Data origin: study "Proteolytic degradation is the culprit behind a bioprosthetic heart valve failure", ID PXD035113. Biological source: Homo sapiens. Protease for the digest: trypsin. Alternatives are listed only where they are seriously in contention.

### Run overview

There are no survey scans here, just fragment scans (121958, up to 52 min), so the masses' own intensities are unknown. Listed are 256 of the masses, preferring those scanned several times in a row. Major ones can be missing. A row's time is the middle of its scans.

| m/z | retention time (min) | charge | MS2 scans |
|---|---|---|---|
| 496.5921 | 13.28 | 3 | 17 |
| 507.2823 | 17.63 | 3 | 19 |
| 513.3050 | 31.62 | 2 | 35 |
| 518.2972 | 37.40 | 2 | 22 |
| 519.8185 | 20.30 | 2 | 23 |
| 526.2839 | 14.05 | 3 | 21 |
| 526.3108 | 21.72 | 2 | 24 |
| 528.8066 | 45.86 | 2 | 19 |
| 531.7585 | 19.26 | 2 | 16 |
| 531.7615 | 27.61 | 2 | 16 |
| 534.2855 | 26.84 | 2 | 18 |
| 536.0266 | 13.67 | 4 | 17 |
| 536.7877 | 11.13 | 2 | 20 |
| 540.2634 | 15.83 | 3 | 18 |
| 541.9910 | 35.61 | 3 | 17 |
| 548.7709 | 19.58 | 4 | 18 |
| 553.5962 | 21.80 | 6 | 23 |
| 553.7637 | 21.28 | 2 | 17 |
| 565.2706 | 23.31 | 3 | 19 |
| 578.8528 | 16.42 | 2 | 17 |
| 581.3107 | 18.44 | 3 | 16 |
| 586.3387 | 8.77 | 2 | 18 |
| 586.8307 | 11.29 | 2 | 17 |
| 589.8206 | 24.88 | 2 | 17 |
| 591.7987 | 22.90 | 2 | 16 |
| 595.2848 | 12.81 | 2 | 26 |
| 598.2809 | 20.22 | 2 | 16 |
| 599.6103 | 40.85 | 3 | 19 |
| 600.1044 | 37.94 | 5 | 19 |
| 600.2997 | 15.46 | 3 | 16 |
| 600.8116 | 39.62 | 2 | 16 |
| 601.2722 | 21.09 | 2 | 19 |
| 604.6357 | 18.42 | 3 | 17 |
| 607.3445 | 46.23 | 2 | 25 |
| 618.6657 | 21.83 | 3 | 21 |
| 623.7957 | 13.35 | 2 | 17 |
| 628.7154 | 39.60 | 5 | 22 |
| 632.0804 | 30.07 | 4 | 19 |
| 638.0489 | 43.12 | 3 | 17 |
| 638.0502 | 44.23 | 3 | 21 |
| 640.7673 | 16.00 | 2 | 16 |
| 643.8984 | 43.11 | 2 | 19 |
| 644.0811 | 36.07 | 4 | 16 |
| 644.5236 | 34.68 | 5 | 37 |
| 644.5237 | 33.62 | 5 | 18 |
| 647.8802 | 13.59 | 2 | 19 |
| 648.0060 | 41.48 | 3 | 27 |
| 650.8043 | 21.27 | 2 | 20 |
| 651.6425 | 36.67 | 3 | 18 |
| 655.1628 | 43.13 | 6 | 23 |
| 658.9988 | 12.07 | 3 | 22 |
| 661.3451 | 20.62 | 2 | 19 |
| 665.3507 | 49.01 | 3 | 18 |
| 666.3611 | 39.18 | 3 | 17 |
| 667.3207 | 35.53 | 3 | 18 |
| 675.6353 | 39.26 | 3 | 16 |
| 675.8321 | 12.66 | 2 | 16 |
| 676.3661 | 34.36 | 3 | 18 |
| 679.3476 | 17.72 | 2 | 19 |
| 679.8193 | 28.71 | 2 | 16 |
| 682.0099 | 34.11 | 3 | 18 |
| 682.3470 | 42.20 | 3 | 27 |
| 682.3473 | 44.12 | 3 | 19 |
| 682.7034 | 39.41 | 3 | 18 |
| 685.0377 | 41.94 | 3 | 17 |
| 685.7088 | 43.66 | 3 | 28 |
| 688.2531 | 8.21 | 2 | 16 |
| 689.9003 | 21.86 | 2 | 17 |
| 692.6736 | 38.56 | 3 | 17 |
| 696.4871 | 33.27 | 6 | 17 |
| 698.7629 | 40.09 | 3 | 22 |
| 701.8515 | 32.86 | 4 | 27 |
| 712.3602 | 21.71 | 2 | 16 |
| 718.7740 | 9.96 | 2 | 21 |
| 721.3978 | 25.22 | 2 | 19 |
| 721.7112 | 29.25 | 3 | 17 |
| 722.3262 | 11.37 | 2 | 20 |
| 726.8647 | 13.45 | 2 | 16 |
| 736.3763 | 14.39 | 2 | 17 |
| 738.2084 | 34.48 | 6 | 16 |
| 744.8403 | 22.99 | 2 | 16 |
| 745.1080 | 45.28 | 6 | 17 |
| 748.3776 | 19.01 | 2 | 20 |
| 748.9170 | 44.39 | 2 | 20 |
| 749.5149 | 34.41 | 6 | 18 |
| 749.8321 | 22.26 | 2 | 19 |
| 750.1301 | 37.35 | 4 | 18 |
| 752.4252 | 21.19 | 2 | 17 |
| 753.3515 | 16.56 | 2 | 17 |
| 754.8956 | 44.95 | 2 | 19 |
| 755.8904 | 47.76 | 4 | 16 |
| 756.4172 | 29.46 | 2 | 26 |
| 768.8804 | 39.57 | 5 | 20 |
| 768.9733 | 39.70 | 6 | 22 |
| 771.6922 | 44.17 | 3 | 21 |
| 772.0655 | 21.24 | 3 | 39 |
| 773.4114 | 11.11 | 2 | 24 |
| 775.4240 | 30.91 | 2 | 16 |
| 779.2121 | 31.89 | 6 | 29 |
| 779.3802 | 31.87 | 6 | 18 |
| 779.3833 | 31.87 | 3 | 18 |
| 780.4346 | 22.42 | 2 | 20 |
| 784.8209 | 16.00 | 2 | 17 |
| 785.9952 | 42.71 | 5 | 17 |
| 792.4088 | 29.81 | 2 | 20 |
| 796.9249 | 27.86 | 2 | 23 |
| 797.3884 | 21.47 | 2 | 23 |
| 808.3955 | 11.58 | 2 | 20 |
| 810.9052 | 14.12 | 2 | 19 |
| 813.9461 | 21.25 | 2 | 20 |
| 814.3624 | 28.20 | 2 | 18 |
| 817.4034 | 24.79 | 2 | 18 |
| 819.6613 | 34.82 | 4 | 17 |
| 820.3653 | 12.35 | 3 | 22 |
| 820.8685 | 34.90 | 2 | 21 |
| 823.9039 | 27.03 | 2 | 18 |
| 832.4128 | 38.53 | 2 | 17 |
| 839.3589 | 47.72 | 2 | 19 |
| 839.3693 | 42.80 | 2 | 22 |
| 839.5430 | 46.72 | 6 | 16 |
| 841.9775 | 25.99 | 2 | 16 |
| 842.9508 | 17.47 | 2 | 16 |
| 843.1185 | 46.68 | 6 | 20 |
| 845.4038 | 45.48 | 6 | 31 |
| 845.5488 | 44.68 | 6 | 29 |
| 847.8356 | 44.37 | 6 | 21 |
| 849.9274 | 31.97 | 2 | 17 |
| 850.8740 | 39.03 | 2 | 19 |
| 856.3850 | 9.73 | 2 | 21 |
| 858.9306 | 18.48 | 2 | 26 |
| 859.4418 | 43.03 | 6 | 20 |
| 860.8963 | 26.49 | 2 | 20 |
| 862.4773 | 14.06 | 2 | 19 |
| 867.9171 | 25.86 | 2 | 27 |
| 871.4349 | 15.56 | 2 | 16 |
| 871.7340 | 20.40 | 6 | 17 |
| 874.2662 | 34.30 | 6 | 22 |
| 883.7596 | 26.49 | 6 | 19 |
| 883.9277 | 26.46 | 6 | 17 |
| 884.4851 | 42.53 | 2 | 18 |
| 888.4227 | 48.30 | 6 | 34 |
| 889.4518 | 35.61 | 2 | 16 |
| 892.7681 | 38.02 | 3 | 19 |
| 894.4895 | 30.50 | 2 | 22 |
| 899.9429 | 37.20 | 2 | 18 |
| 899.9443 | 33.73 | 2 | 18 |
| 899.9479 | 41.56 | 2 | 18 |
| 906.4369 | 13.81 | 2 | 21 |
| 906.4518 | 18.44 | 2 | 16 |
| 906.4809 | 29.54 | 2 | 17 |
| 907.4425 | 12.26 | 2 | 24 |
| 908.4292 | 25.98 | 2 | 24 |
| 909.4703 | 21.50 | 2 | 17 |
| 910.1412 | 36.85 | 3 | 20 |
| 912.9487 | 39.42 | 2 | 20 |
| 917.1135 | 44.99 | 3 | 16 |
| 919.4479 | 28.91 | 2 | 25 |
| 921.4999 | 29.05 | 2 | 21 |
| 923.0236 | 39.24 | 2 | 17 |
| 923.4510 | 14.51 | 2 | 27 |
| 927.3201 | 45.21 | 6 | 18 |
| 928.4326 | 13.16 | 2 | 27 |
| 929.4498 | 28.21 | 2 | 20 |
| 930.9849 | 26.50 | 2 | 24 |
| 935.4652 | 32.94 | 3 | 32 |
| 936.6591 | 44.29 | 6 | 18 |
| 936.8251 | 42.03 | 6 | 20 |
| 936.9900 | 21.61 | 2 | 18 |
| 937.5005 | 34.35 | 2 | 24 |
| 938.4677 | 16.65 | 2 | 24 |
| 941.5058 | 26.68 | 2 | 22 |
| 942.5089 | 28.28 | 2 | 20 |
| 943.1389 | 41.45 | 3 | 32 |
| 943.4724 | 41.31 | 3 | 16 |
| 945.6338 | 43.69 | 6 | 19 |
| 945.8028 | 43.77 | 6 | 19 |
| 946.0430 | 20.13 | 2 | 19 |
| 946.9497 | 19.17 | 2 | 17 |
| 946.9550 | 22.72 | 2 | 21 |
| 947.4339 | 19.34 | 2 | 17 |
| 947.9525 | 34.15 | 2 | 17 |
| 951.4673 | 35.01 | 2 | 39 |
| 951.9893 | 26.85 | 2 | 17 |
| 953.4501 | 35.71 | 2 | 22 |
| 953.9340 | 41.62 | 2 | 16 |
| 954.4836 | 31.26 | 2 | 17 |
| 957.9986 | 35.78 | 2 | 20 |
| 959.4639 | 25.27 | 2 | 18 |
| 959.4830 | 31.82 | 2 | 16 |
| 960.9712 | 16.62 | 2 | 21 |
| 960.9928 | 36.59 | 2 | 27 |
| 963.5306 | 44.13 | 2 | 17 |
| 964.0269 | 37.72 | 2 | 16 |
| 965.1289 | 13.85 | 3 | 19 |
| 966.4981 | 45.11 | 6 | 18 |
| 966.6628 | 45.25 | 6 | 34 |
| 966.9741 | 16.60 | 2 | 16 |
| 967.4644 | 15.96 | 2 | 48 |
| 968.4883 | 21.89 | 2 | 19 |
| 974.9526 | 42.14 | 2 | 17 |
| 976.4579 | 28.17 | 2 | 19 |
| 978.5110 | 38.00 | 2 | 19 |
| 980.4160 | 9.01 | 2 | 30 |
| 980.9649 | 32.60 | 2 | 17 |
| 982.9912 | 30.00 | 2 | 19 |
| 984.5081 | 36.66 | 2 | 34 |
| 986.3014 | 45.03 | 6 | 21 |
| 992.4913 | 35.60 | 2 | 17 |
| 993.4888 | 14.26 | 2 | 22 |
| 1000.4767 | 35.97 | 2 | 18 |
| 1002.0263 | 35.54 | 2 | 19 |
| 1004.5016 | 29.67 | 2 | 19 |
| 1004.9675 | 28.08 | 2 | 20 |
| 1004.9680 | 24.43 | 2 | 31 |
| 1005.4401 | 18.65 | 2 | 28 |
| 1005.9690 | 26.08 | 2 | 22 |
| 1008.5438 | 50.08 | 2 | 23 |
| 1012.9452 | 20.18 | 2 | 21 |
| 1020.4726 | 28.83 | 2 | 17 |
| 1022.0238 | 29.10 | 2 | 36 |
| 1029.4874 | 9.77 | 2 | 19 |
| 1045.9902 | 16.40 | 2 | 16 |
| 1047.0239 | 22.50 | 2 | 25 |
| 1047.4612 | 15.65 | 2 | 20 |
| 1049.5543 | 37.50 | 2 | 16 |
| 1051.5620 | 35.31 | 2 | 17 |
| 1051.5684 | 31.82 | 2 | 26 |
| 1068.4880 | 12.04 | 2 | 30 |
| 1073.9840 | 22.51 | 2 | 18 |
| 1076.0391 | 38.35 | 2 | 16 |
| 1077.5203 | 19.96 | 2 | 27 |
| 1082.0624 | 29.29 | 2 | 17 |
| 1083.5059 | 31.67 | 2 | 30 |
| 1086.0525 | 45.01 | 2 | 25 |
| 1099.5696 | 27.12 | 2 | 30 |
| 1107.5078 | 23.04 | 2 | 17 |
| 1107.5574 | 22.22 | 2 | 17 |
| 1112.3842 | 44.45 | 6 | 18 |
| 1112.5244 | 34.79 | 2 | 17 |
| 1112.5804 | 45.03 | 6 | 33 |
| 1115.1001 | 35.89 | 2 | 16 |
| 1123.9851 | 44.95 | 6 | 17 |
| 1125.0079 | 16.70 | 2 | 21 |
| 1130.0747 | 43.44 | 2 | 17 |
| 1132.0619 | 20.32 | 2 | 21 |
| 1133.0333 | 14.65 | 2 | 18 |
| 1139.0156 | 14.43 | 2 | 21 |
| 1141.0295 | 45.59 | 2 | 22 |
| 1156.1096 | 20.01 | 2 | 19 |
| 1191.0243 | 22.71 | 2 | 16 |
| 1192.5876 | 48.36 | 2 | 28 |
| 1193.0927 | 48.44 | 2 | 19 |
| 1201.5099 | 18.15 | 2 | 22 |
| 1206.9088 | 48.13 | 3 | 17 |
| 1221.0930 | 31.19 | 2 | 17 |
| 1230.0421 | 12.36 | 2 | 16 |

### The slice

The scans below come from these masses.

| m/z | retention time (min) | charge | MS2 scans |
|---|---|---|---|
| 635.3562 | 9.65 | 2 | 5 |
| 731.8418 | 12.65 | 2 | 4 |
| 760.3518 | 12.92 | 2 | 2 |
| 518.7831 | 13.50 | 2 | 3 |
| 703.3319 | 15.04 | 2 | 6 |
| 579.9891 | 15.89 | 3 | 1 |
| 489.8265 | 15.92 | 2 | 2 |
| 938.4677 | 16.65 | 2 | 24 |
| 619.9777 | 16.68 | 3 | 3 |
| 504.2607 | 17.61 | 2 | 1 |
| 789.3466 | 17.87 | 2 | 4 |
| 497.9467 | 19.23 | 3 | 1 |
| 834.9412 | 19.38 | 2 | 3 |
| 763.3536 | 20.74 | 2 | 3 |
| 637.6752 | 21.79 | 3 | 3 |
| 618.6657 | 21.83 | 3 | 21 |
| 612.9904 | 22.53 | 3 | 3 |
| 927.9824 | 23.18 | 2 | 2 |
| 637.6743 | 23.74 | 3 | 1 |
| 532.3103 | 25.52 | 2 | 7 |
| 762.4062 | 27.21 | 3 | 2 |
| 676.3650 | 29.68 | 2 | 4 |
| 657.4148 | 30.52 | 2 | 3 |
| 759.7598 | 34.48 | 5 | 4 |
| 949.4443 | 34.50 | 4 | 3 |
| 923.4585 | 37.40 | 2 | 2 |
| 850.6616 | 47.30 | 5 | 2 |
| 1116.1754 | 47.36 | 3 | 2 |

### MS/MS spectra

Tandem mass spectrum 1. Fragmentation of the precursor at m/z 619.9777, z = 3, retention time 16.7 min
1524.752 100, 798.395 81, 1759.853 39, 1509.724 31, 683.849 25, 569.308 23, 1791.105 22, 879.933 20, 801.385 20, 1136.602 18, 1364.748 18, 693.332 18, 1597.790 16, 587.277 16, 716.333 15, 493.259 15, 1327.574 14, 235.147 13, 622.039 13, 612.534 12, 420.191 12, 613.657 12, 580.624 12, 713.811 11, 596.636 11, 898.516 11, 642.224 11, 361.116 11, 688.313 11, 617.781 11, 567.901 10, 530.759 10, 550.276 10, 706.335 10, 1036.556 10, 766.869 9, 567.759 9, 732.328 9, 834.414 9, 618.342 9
Hits:
1. VYAC(+57.02)EVTHQGLSSPVT(-18.01)K - 10%
2. VYAC(+57.02)EVTHQGLSS(-18.01)PVTK - 10%
3. VYAC(+57.02)EVTHQGLS(-18.01)SPVTK - 10%
4. VYAC(+57.02)EVT(-18.01)HQGLSSPVTK - 10%
Same sequence; the site is what is uncertain.
Annotation, taking the likeliest candidate: 898.516 y9, 1136.602 y11, 618.342 y12 2+, 1524.752 y14, 798.395 y15 2+, 879.933 y16 2+, 235.147 a2, 361.116 int(AC(+57.02)E)

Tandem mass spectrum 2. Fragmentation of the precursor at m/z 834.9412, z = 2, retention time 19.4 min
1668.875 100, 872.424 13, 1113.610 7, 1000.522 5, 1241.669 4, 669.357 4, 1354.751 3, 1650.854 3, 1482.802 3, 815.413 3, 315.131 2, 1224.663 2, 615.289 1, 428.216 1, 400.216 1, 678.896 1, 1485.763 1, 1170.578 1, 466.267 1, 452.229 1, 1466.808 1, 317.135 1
Hits:
1. GEQIQLKGTVYNYR - 99%
Annotation: 452.229 y3, 615.289 y4, 815.413 y6, 872.424 y7, 1000.522 y8, 1113.610 y9, 1241.669 y10, 1354.751 y11, 1482.802 y12, 315.131 b3, 428.216 b4, 669.357 b6, 1668.875 precursor

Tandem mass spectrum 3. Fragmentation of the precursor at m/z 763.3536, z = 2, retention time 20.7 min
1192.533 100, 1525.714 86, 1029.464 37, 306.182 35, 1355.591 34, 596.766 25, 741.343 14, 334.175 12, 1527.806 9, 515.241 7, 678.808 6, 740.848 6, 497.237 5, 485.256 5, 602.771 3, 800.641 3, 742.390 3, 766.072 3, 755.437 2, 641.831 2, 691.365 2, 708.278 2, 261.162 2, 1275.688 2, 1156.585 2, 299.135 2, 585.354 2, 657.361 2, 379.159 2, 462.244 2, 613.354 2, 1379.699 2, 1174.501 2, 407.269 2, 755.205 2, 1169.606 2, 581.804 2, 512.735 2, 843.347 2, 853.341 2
Hits:
1. (+57.02)-LYYGDDEKYFR - 80%
Annotation: 485.256 y3, 613.354 y4, 742.390 y5, 1029.464 y8, 515.241 y8 2+, 1192.533 y9, 596.766 y9 2+, 1355.591 y10, 334.175 b2, 497.237 b3, 602.771 b9 2+, 1174.501 y9-H2O, 306.182 a2

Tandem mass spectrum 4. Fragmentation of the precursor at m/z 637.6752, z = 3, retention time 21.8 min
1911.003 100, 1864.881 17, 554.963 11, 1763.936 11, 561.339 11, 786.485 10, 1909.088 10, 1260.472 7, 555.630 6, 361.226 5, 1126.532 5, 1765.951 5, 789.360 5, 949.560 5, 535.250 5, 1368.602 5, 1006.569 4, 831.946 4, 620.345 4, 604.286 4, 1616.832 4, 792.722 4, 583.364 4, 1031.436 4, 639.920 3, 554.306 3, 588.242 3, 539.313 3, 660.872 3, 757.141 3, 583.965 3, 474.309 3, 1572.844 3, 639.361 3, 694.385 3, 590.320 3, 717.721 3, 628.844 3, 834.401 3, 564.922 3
Hits: none found

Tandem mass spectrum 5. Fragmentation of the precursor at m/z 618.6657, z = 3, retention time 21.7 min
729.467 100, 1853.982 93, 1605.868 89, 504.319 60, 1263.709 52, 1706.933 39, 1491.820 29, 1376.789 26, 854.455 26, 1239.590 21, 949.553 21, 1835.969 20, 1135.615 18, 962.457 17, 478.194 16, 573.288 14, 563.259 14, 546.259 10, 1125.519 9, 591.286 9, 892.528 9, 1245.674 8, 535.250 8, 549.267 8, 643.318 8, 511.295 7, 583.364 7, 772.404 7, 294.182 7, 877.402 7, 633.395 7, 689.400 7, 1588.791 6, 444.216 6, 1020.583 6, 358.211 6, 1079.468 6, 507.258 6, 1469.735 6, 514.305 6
Hits:
1. FTNDIKDAGYPKPIFK - 99%
Annotation: 294.182 y2, 504.319 y4, 729.467 y6, 892.528 y7, 949.553 y8, 1020.583 y9, 1135.615 y10, 1263.709 y11, 1376.789 y12, 1491.820 y13, 1605.868 y14, 1706.933 y15, 478.194 b4, 962.457 b9, 1125.519 b10, 563.259 b10 2+, 444.216 b8-H2O 2+, 1853.982 precursor, 358.211 int(PIF), 583.364 int(PKPIF)

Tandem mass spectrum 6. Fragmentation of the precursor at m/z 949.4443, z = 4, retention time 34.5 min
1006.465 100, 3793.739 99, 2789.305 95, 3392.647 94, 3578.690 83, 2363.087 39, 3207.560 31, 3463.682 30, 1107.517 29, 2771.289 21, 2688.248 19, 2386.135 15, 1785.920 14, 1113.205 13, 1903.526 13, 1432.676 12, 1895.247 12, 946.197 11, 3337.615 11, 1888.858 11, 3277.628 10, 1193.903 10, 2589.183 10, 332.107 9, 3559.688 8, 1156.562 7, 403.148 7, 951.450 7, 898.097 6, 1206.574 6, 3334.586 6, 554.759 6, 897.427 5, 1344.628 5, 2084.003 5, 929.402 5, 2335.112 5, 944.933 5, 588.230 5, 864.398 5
Hits:
1. SEDAGGAEGETPHMLLRPHVFMPEVTPDMDYLPR - 60%
Annotation: 1006.465 y8, 1107.517 y9, 1206.574 y10, 1432.676 y12, 3207.560 y27, 3392.647 y30, 3463.682 y31, 3578.690 y32, 332.107 b3, 403.148 b4, 588.230 b7, 2363.087 b22, 2589.183 b24, 2688.248 b25, 1344.628 b25 2+, 2789.305 b26, 2771.289 b26-H2O, 944.933 precursor-H2O 4+

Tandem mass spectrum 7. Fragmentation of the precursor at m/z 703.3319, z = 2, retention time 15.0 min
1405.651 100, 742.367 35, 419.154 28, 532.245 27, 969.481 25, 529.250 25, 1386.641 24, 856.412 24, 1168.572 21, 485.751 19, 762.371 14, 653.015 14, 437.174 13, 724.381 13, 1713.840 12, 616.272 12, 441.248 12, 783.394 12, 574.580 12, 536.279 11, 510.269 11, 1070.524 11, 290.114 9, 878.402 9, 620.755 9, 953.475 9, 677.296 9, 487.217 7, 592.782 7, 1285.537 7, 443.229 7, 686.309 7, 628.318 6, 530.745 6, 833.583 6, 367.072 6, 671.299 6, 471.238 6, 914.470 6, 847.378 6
Hits:
1. GDYTLNNVHACAK - 99%
Annotation: 529.250 y5, 628.318 y6, 742.367 y7, 856.412 y8, 969.481 y9, 1070.524 y10, 437.174 b4, 419.154 b4-H2O, 532.245 b5-H2O

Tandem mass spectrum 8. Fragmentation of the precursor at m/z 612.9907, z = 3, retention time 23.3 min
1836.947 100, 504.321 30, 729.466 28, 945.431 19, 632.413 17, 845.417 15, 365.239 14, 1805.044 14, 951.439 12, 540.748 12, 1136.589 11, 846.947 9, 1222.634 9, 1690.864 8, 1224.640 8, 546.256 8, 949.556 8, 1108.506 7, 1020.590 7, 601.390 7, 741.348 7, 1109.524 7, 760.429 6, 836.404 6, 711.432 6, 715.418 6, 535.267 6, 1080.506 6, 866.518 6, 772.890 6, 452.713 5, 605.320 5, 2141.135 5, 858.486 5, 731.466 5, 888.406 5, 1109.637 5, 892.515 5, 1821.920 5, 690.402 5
Hits:
1. FTN(-17.03)DIKDAGYPKPIFK - 35%
Annotation: 504.321 y4, 632.413 y5, 729.466 y6, 365.239 y6 2+, 892.515 y7, 949.556 y8, 1020.590 y9, 888.406 b8, 945.431 b9, 1108.506 b10, 1690.864 b15, 1080.506 a10, 1836.947 precursor

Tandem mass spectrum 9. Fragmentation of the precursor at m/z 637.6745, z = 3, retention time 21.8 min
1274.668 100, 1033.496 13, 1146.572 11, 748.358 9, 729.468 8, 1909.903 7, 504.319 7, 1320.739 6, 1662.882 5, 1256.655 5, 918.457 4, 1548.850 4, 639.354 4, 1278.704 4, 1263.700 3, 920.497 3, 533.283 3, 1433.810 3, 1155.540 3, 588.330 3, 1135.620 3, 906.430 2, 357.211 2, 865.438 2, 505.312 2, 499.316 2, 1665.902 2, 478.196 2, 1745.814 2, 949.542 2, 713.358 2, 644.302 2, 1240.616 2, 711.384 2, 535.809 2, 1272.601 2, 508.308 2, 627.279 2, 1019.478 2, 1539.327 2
Against scan 5, this peptide measures about 57.03 Da heavier. Recurring here: that scan's b4, y4, y6, y8 and y10. Shifted by that mass: that scan's b9 to 1019.478, y11 to 1320.739, y12 to 1433.810, y13 to 1548.850, y14 to 1662.882.
Hits:
1. FTNDIK(+57.02)DAGYPKPIFK - 70%
Annotation: 504.319 y4, 729.468 y6, 949.542 y8, 1135.620 y10, 1320.739 y11, 1433.810 y12, 1548.850 y13, 1662.882 y14, 478.196 b4, 1019.478 b9

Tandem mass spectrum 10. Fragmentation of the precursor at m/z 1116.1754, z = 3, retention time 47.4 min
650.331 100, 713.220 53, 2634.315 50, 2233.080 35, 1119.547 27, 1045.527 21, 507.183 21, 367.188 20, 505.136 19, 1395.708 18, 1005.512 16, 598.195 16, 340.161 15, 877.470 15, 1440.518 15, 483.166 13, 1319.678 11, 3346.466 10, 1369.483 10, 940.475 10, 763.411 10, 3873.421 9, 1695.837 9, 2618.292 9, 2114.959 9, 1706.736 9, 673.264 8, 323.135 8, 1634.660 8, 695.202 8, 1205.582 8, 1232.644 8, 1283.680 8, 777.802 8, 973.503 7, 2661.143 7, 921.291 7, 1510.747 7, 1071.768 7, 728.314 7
Hits:
1. (-17.03)-QPNC(+57.02)DDPETEEAALVAIDYINQNLPWGYK - 99%
Annotation: 650.331 y5, 763.411 y6, 1005.512 y8, 1119.547 y9, 1232.644 y10, 1395.708 y11, 1510.747 y12, 2634.315 y23, 323.135 b3, 483.166 b4, 598.195 b5, 713.220 b6, 1369.483 b12, 1440.518 b13, 695.202 b6-H2O, 1634.660 b15-H2O, 505.136 int(NC(+57.02)DD)

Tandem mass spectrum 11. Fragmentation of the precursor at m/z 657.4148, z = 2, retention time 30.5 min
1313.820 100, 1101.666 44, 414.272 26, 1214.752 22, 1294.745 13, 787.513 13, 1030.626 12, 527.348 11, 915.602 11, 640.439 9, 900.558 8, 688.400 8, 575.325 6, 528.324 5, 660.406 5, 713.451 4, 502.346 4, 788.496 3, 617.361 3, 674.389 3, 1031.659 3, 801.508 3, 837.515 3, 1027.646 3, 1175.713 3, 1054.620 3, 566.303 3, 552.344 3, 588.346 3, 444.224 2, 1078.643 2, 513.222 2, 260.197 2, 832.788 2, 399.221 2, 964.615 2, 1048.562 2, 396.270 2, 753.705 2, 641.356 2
Hits:
1. VLADKFIIPGLK - 99%
Annotation: 260.197 y2, 414.272 y4, 527.348 y5, 640.439 y6, 787.513 y7, 915.602 y8, 1030.626 y9, 1101.666 y10, 1214.752 y11, 399.221 b4, 674.389 b6, 900.558 b8, 1054.620 b10, 1313.820 precursor

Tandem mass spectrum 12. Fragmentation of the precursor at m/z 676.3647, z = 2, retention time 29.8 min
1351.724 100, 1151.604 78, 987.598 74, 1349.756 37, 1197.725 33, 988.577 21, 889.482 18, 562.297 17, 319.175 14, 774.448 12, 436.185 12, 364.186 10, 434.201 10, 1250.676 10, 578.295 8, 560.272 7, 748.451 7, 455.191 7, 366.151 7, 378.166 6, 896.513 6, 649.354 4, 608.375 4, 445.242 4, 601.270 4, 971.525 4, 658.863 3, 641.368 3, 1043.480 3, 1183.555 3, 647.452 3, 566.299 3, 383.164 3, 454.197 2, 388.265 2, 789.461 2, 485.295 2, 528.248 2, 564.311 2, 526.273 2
Hits:
1. TVYVDVLKDSGR - 99%
Annotation: 319.175 y3, 434.201 y4, 562.297 y5, 774.448 y7, 889.482 y8, 445.242 y8 2+, 1151.604 y10, 1250.676 y11, 364.186 b3, 971.525 y9-NH3, 560.272 b5-H2O, 1351.724 precursor, 378.166 int(YVD)

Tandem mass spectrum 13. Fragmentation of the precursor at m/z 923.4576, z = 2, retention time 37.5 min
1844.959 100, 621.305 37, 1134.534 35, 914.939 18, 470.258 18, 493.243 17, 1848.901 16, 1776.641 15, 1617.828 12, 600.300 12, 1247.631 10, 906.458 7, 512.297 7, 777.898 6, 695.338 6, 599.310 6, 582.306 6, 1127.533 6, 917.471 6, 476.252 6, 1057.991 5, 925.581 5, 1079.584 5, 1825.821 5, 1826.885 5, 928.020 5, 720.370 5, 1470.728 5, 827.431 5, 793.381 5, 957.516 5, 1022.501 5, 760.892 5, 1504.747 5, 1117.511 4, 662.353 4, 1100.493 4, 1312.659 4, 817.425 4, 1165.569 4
Hits:
1. LDLQEINNWVQAQM(+15.99)K - 90%
Annotation: 493.243 y4, 621.305 y5, 720.370 y6, 906.458 y7, 1134.534 y9, 1247.631 y10, 1504.747 y12, 1617.828 y13, 470.258 b4, 599.310 b5, 1117.511 y9-NH3, 914.939 precursor-NH3 2+

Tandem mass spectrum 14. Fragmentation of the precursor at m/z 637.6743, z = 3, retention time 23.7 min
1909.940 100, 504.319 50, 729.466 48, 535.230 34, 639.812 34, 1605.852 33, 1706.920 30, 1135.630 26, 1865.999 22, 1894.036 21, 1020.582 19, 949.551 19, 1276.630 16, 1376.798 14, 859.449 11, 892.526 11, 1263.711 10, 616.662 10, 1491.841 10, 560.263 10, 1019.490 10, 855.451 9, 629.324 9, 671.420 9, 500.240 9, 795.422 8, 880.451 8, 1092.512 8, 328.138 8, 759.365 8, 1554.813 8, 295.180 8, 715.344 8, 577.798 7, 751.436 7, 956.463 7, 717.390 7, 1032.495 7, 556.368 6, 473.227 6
Against scan 5, the neutral mass is about 57.03 Da heavier. Shared peaks include scan 5's y8, y9, y10, y11, y12, y13, y14 and y15. Shifted by that mass: that scan's b9 to 1019.490.
Hits:
1. (+57.02)-FTNDIKDAGYPKPIFK - 75%
2. FTND(+57.02)IKDAGYPKPIFK - 10%
Same sequence; the site is what is uncertain.
Annotation, taking the likeliest candidate: 504.319 y4, 729.466 y6, 892.526 y7, 949.551 y8, 1020.582 y9, 1135.630 y10, 1263.711 y11, 1376.798 y12, 1491.841 y13, 1605.852 y14, 1706.920 y15, 1019.490 b9, 759.365 b6-NH3, 473.227 b8-NH3 2+

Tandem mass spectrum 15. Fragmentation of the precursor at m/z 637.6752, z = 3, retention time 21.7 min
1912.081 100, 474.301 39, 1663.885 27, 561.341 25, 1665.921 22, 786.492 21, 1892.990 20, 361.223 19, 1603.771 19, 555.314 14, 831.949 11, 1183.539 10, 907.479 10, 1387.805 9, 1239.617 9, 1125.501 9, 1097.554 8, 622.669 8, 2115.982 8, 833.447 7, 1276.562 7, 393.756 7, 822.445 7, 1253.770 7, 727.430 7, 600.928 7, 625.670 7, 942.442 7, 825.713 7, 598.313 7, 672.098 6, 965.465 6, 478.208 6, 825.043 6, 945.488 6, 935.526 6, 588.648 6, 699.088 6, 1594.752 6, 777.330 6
Hits: unassigned

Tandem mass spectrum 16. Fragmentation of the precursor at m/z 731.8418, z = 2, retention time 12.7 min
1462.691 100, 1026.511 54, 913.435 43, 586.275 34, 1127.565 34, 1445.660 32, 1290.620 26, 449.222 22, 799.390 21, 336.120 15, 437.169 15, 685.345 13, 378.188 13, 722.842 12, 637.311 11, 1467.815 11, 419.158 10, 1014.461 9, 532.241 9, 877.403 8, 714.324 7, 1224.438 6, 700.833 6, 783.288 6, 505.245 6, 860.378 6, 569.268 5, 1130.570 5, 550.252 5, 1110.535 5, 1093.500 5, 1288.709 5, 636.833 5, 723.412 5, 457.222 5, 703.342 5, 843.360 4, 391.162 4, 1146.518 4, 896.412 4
Compared with scan 7, this peptide measures about 57.02 Da heavier. Shared peaks include that scan's b4. Moved by the same mass: that scan's y5 to 586.275, y6 to 685.345, y7 to 799.390, y8 to 913.435, y9 to 1026.511.
Hits:
1. GDYTLNNVHAC(+57.02)AK - 99%
Annotation: 378.188 y3, 449.222 y4, 586.275 y5, 685.345 y6, 799.390 y7, 913.435 y8, 457.222 y8 2+, 1026.511 y9, 1127.565 y10, 1290.620 y11, 703.342 y12 2+, 336.120 b3, 437.169 b4, 550.252 b5, 877.403 b8, 1014.461 b9, 896.412 y8-NH3, 505.245 y9-NH3 2+, 1110.535 y10-NH3, 637.311 y11-NH3 2+, 419.158 b4-H2O, 532.241 b5-H2O, 860.378 b8-NH3, 722.842 precursor-H2O 2+

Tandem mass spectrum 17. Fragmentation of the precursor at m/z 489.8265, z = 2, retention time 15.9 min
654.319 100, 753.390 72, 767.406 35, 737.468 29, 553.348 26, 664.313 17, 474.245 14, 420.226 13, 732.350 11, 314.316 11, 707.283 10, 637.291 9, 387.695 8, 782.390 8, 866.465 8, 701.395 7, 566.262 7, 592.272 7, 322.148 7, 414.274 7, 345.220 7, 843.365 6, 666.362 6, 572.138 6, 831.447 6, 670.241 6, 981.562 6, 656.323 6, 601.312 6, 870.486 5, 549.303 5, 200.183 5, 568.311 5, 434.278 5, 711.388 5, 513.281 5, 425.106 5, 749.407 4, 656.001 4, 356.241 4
Hits:
1. LKALPPIAR - 90%
Annotation: 553.348 y5, 737.468 y7

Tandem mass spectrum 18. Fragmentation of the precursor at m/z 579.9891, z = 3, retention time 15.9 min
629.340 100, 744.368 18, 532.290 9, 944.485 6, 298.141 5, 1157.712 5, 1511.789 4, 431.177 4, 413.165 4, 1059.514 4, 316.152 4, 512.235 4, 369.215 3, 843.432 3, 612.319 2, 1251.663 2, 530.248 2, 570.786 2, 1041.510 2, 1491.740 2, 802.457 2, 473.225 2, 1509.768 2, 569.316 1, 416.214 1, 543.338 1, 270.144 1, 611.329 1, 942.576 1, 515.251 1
Hits:
1. IIAAHEVGHALGLGHSR - 60%
Annotation: 569.316 y5, 1511.789 y15
Likely also present: VDTVDPPYPR [z=2] - 316.152 b3, 530.248 b5, 532.290 y4, 629.340 y5, 744.368 y6, 843.432 y7, 944.485 y8, 1059.514 y9

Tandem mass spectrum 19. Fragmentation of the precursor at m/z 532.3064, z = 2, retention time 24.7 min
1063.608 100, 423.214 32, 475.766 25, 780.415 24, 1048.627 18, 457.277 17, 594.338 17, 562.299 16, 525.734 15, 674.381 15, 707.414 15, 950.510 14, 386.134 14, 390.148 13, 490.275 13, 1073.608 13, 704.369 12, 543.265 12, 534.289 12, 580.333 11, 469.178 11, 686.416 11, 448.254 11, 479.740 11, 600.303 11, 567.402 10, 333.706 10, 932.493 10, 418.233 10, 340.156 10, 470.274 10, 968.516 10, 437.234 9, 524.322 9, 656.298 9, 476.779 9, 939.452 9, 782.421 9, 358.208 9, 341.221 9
Hits:
1. LGIWHVPNK - 99%
Annotation: 358.208 y3, 457.277 y4, 594.338 y5, 780.415 y6, 950.510 y8, 475.766 y8 2+, 470.274 b4, 1063.608 precursor

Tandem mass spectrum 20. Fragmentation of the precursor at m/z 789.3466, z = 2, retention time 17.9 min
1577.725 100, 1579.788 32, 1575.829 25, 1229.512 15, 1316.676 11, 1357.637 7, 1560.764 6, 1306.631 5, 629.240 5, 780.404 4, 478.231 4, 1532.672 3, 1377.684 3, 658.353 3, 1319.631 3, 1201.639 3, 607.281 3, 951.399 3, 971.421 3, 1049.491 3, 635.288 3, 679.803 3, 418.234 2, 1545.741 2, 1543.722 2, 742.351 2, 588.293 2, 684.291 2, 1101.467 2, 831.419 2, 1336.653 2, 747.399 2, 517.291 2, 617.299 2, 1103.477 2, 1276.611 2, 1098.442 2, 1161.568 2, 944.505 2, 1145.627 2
Hits:
1. (+57.02)-YKEENDDFASFR - 25%
2. YK(+57.02)EENDDFASFR - 15%
Same sequence; the site is what is uncertain.
Annotation, taking the likeliest candidate: 742.351 y6, 971.421 y8, 1229.512 y10, 478.231 b3, 607.281 b4, 1098.442 b8

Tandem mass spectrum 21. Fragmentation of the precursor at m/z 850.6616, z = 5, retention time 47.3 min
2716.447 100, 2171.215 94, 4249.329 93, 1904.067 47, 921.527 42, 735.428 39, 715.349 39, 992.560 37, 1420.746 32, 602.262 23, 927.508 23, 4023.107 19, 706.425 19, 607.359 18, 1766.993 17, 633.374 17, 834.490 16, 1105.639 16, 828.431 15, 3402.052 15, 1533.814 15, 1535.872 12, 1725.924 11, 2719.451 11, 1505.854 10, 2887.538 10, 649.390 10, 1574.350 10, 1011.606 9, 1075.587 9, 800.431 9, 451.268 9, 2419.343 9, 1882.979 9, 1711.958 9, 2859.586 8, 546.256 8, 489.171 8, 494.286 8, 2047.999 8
Hits:
1. LLSHC(+47.98)LLVTLAAHLPAEFTPAVHASLDKFLASVSTVLTSK - 40%
Annotation: 735.428 y7, 834.490 y8, 921.527 y9, 992.560 y10, 1105.639 y11, 1766.993 y17, 1904.067 y18, 2171.215 y21, 2419.343 y23, 2716.447 y26, 4023.107 y38, 451.268 b4, 602.262 b5, 715.349 b6, 828.431 b7, 927.508 b8, 1420.746 b13, 800.431 a7, 4249.329 precursor, 546.256 int(PAEFT)

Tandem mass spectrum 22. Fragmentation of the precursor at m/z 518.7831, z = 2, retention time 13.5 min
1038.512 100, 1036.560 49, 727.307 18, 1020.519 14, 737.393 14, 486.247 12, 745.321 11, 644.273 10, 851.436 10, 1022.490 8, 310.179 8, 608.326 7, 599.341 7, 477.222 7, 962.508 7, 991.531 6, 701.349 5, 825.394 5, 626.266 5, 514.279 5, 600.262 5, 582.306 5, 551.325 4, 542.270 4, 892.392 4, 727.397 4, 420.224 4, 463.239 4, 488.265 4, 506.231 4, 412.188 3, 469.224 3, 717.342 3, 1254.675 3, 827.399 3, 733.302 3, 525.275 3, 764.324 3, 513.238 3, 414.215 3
Hits:
1. (+57.02)-KNWIQYK - 50%
2. K(+57.02)NWIQYK - 40%
Same sequence; the site is what is uncertain.
Annotation, taking the likeliest candidate: 310.179 y2, 551.325 y4, 737.393 y5, 851.436 y6, 486.247 b3, 599.341 b4, 727.397 b5, 469.224 b3-NH3, 582.306 b4-NH3, 1036.560 precursor

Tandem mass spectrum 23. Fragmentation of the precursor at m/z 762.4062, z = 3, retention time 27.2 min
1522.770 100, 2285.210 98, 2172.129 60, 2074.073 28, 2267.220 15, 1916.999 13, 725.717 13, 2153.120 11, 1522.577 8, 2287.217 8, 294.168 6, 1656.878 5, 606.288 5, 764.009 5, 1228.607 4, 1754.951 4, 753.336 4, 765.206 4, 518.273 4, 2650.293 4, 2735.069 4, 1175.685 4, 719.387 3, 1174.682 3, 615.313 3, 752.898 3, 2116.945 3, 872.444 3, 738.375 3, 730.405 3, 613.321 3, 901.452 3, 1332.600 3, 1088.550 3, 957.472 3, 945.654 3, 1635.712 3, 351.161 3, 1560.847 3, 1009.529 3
Hits:
1. LPGTYVVVLKEETHLSQSER - 90%
Annotation: 606.288 y5, 957.472 y8, 1916.999 y16, 1009.529 y17 2+, 2172.129 y19, 730.405 b7, 2285.210 precursor

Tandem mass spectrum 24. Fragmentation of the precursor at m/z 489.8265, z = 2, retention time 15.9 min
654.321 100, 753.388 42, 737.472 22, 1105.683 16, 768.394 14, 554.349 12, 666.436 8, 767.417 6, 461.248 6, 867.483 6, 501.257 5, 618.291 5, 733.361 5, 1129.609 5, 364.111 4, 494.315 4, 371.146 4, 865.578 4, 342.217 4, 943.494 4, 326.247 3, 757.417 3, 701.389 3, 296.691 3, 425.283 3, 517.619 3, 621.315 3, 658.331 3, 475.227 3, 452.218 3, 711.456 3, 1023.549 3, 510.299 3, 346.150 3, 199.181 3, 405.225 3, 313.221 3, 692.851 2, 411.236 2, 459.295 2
Hits:
1. LKALPPIAR - 90%
Annotation: 666.436 y6, 737.472 y7, 865.578 y8, 313.221 b3, 342.217 y3-NH3

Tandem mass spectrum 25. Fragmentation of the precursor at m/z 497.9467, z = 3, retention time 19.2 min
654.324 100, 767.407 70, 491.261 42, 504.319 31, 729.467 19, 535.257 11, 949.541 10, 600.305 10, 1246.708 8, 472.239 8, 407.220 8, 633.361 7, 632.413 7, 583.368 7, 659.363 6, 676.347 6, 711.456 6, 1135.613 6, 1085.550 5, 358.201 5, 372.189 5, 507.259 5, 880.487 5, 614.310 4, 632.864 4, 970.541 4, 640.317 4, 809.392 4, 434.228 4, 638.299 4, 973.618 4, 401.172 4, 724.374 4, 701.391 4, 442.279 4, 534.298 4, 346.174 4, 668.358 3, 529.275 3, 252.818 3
Compared with scan 5, the neutral mass is about 362.16 Da lighter. Shared peaks include scan 5's y4, y6, y8 and y10. Shifted by that mass: scan 5's b9 to 600.305 (b6 here).
Hits:
1. DIKDAGYPKPIFK - 99%
Annotation: 504.319 y4, 632.413 y5, 729.467 y6, 949.541 y8, 1135.613 y10, 472.239 b4, 600.305 b6, 1085.550 b10, 372.189 int(KDAG)

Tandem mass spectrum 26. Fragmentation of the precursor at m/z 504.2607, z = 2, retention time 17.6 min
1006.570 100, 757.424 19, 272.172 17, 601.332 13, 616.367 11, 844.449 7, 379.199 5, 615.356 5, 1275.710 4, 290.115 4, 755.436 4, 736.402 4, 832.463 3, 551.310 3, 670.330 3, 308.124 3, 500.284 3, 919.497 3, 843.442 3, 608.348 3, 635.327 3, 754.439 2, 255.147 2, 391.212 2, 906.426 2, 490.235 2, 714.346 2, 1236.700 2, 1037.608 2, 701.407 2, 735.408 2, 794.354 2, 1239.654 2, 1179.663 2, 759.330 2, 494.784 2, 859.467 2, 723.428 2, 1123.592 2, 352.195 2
Hits:
1. YSGVTLDPR - 99%
Annotation: 272.172 y2, 500.284 y4, 601.332 y5, 757.424 y7, 844.449 y8, 308.124 b3, 255.147 y2-NH3, 290.115 b3-H2O, 490.235 b5-H2O

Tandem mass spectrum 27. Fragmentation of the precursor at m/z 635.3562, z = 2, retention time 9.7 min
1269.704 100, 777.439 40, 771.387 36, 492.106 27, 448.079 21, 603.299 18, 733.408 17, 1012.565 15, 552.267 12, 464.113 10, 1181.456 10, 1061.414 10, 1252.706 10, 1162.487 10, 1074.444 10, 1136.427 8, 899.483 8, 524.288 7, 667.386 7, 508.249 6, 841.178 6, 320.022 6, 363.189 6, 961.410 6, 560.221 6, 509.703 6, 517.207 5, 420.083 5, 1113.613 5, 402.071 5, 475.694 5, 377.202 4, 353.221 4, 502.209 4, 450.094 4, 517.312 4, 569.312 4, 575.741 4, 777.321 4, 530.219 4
Hits:
1. (+57.02)-VTIKPAPETEK - 80%
Annotation: 377.202 y3, 603.299 y5, 771.387 y7, 899.483 y8, 1012.565 y9, 1113.613 y10, 353.221 b3-H2O, 1269.704 precursor

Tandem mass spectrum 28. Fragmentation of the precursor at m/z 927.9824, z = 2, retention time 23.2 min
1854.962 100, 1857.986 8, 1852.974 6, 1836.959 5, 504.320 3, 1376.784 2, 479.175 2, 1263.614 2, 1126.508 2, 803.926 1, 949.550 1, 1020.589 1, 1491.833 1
Against scan 5, this peptide measures about 0.97 Da heavier. Recurring here: scan 5's y4, y8, y9, y12 and y13. Moved by the same mass: scan 5's b4 to 479.175, b10 to 1126.508.
Hits:
1. FTN(+0.98)DIKDAGYPKPIFK - 90%
Annotation: 504.320 y4, 949.550 y8, 1020.589 y9, 1376.784 y12, 1491.833 y13, 803.926 y14 2+, 479.175 b4, 1126.508 b10, 1854.962 precursor

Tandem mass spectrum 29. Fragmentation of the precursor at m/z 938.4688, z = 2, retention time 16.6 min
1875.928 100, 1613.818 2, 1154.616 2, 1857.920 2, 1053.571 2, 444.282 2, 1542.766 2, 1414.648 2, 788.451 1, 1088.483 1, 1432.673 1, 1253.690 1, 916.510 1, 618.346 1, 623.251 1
Hits:
1. VYAC(+57.02)EVTHQGLSSPVTK - 99%
Annotation: 444.282 y4, 618.346 y6, 788.451 y8, 916.510 y9, 1053.571 y10, 1154.616 y11, 1253.690 y12, 1542.766 y14, 623.251 b5, 1088.483 b9, 1414.648 b13-H2O, 1875.928 precursor

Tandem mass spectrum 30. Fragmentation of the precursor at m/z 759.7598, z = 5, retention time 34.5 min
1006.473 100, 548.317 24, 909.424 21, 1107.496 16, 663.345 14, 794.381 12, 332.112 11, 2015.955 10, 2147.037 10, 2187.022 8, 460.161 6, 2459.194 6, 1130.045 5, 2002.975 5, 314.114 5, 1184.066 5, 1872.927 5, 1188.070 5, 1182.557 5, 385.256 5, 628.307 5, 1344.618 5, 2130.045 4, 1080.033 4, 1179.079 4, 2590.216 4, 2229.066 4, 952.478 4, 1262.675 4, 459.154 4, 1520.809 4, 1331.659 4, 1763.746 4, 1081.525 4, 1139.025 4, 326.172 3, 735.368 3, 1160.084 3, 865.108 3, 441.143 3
Hits:
1. SEDAGGAEGETPHMLLRPHVFMPEVTPDMDYLPR - 90%
Annotation: 385.256 y3, 548.317 y4, 663.345 y5, 794.381 y6, 909.424 y7, 1006.473 y8, 1107.496 y9, 332.112 b3, 460.161 b5, 1344.618 b25 2+, 326.172 int(PEV), 459.154 int(PDMD)

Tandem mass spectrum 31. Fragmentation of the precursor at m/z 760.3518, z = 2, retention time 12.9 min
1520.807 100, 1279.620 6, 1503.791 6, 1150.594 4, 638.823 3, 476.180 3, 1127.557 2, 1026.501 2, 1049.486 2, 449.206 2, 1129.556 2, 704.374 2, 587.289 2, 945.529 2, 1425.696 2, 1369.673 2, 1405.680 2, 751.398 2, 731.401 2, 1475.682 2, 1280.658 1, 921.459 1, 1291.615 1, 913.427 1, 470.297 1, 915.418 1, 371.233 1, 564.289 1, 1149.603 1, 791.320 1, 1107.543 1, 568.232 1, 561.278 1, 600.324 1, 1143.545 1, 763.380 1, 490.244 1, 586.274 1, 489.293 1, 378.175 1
Hits:
1. (+57.02)-GDYTLNNVHAC(+57.02)AK - 30%
2. GD(+57.02)YTLNNVHAC(+57.02)AK - 10%
Same sequence; the site is what is uncertain.
Annotation, taking the likeliest candidate: 378.175 y3, 586.274 y5, 913.427 y8, 1026.501 y9, 1127.557 y10, 564.289 y10 2+, 1405.680 y12, 476.180 b4-H2O

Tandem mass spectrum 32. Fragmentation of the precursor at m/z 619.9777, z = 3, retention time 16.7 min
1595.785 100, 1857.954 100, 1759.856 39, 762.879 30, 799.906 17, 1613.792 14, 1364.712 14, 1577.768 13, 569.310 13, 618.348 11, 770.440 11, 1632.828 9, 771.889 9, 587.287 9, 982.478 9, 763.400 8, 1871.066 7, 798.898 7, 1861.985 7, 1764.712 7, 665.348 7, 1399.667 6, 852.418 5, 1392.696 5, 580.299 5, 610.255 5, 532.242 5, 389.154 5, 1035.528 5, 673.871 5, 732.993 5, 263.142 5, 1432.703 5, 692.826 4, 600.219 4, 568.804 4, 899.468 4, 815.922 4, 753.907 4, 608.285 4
Hits:
1. VYAC(+57.02)EVTHQGLSSPVT(-18.01)K - 10%
2. VYAC(+57.02)EVT(-18.01)HQGLSSPVTK - 10%
3. VYAC(+57.02)EVTHQGLSS(-18.01)PVTK - 10%
4. VYAC(+57.02)EVTHQGLS(-18.01)SPVTK - 10%
Same sequence; the site is what is uncertain.
Annotation, taking the likeliest candidate: 770.440 y8, 568.804 y11 2+, 618.348 y12 2+, 1364.712 y13, 762.879 y14 2+, 1595.785 y15, 263.142 b2, 1577.768 y15-H2O

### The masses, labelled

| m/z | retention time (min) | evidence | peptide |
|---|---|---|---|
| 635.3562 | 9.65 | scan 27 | (+57.02)-VTIKPAPETEK (uncertain) |
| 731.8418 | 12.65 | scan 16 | GDYTLNNVHAC(+57.02)AK |
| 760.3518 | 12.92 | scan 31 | (+57.02)-GDYTLNNVHAC(+57.02)AK (only a guess) |
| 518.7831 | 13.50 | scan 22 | (+57.02)-KNWIQYK (site uncertain) |
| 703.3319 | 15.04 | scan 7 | GDYTLNNVHACAK |
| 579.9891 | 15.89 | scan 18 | IIAAHEVGHALGLGHSR (uncertain) |
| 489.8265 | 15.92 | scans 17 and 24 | LKALPPIAR |
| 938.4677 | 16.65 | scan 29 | VYAC(+57.02)EVTHQGLSSPVTK |
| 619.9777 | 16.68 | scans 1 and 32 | VYAC(+57.02)EVTHQGLSSPVT(-18.01)K (only a guess) |
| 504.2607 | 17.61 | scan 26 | YSGVTLDPR |
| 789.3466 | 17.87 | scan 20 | (+57.02)-YKEENDDFASFR (only a guess) |
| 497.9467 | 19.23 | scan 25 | DIKDAGYPKPIFK |
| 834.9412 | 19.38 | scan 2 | GEQIQLKGTVYNYR |
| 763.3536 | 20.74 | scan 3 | (+57.02)-LYYGDDEKYFR (uncertain) |
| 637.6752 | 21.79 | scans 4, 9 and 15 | FTNDIK(+57.02)DAGYPKPIFK (uncertain) |
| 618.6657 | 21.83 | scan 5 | FTNDIKDAGYPKPIFK |
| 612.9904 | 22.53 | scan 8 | FTN(-17.03)DIKDAGYPKPIFK (only a guess) |
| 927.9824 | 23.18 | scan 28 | FTN(+0.98)DIKDAGYPKPIFK |
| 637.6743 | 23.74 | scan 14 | (+57.02)-FTNDIKDAGYPKPIFK (uncertain) |
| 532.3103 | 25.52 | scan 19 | LGIWHVPNK |
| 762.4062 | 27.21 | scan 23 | LPGTYVVVLKEETHLSQSER |
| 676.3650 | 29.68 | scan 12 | TVYVDVLKDSGR |
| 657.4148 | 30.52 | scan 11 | VLADKFIIPGLK |
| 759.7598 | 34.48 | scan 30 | SEDAGGAEGETPHMLLRPHVFMPEVTPDMDYLPR |
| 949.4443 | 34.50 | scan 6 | SEDAGGAEGETPHMLLRPHVFMPEVTPDMDYLPR (uncertain) |
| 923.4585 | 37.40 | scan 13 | LDLQEINNWVQAQM(+15.99)K |
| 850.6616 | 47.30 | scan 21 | LLSHC(+47.98)LLVTLAAHLPAEFTPAVHASLDKFLASVSTVLTSK (only a guess) |
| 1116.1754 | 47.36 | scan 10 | (-17.03)-QPNC(+57.02)DDPETEEAALVAIDYINQNLPWGYK |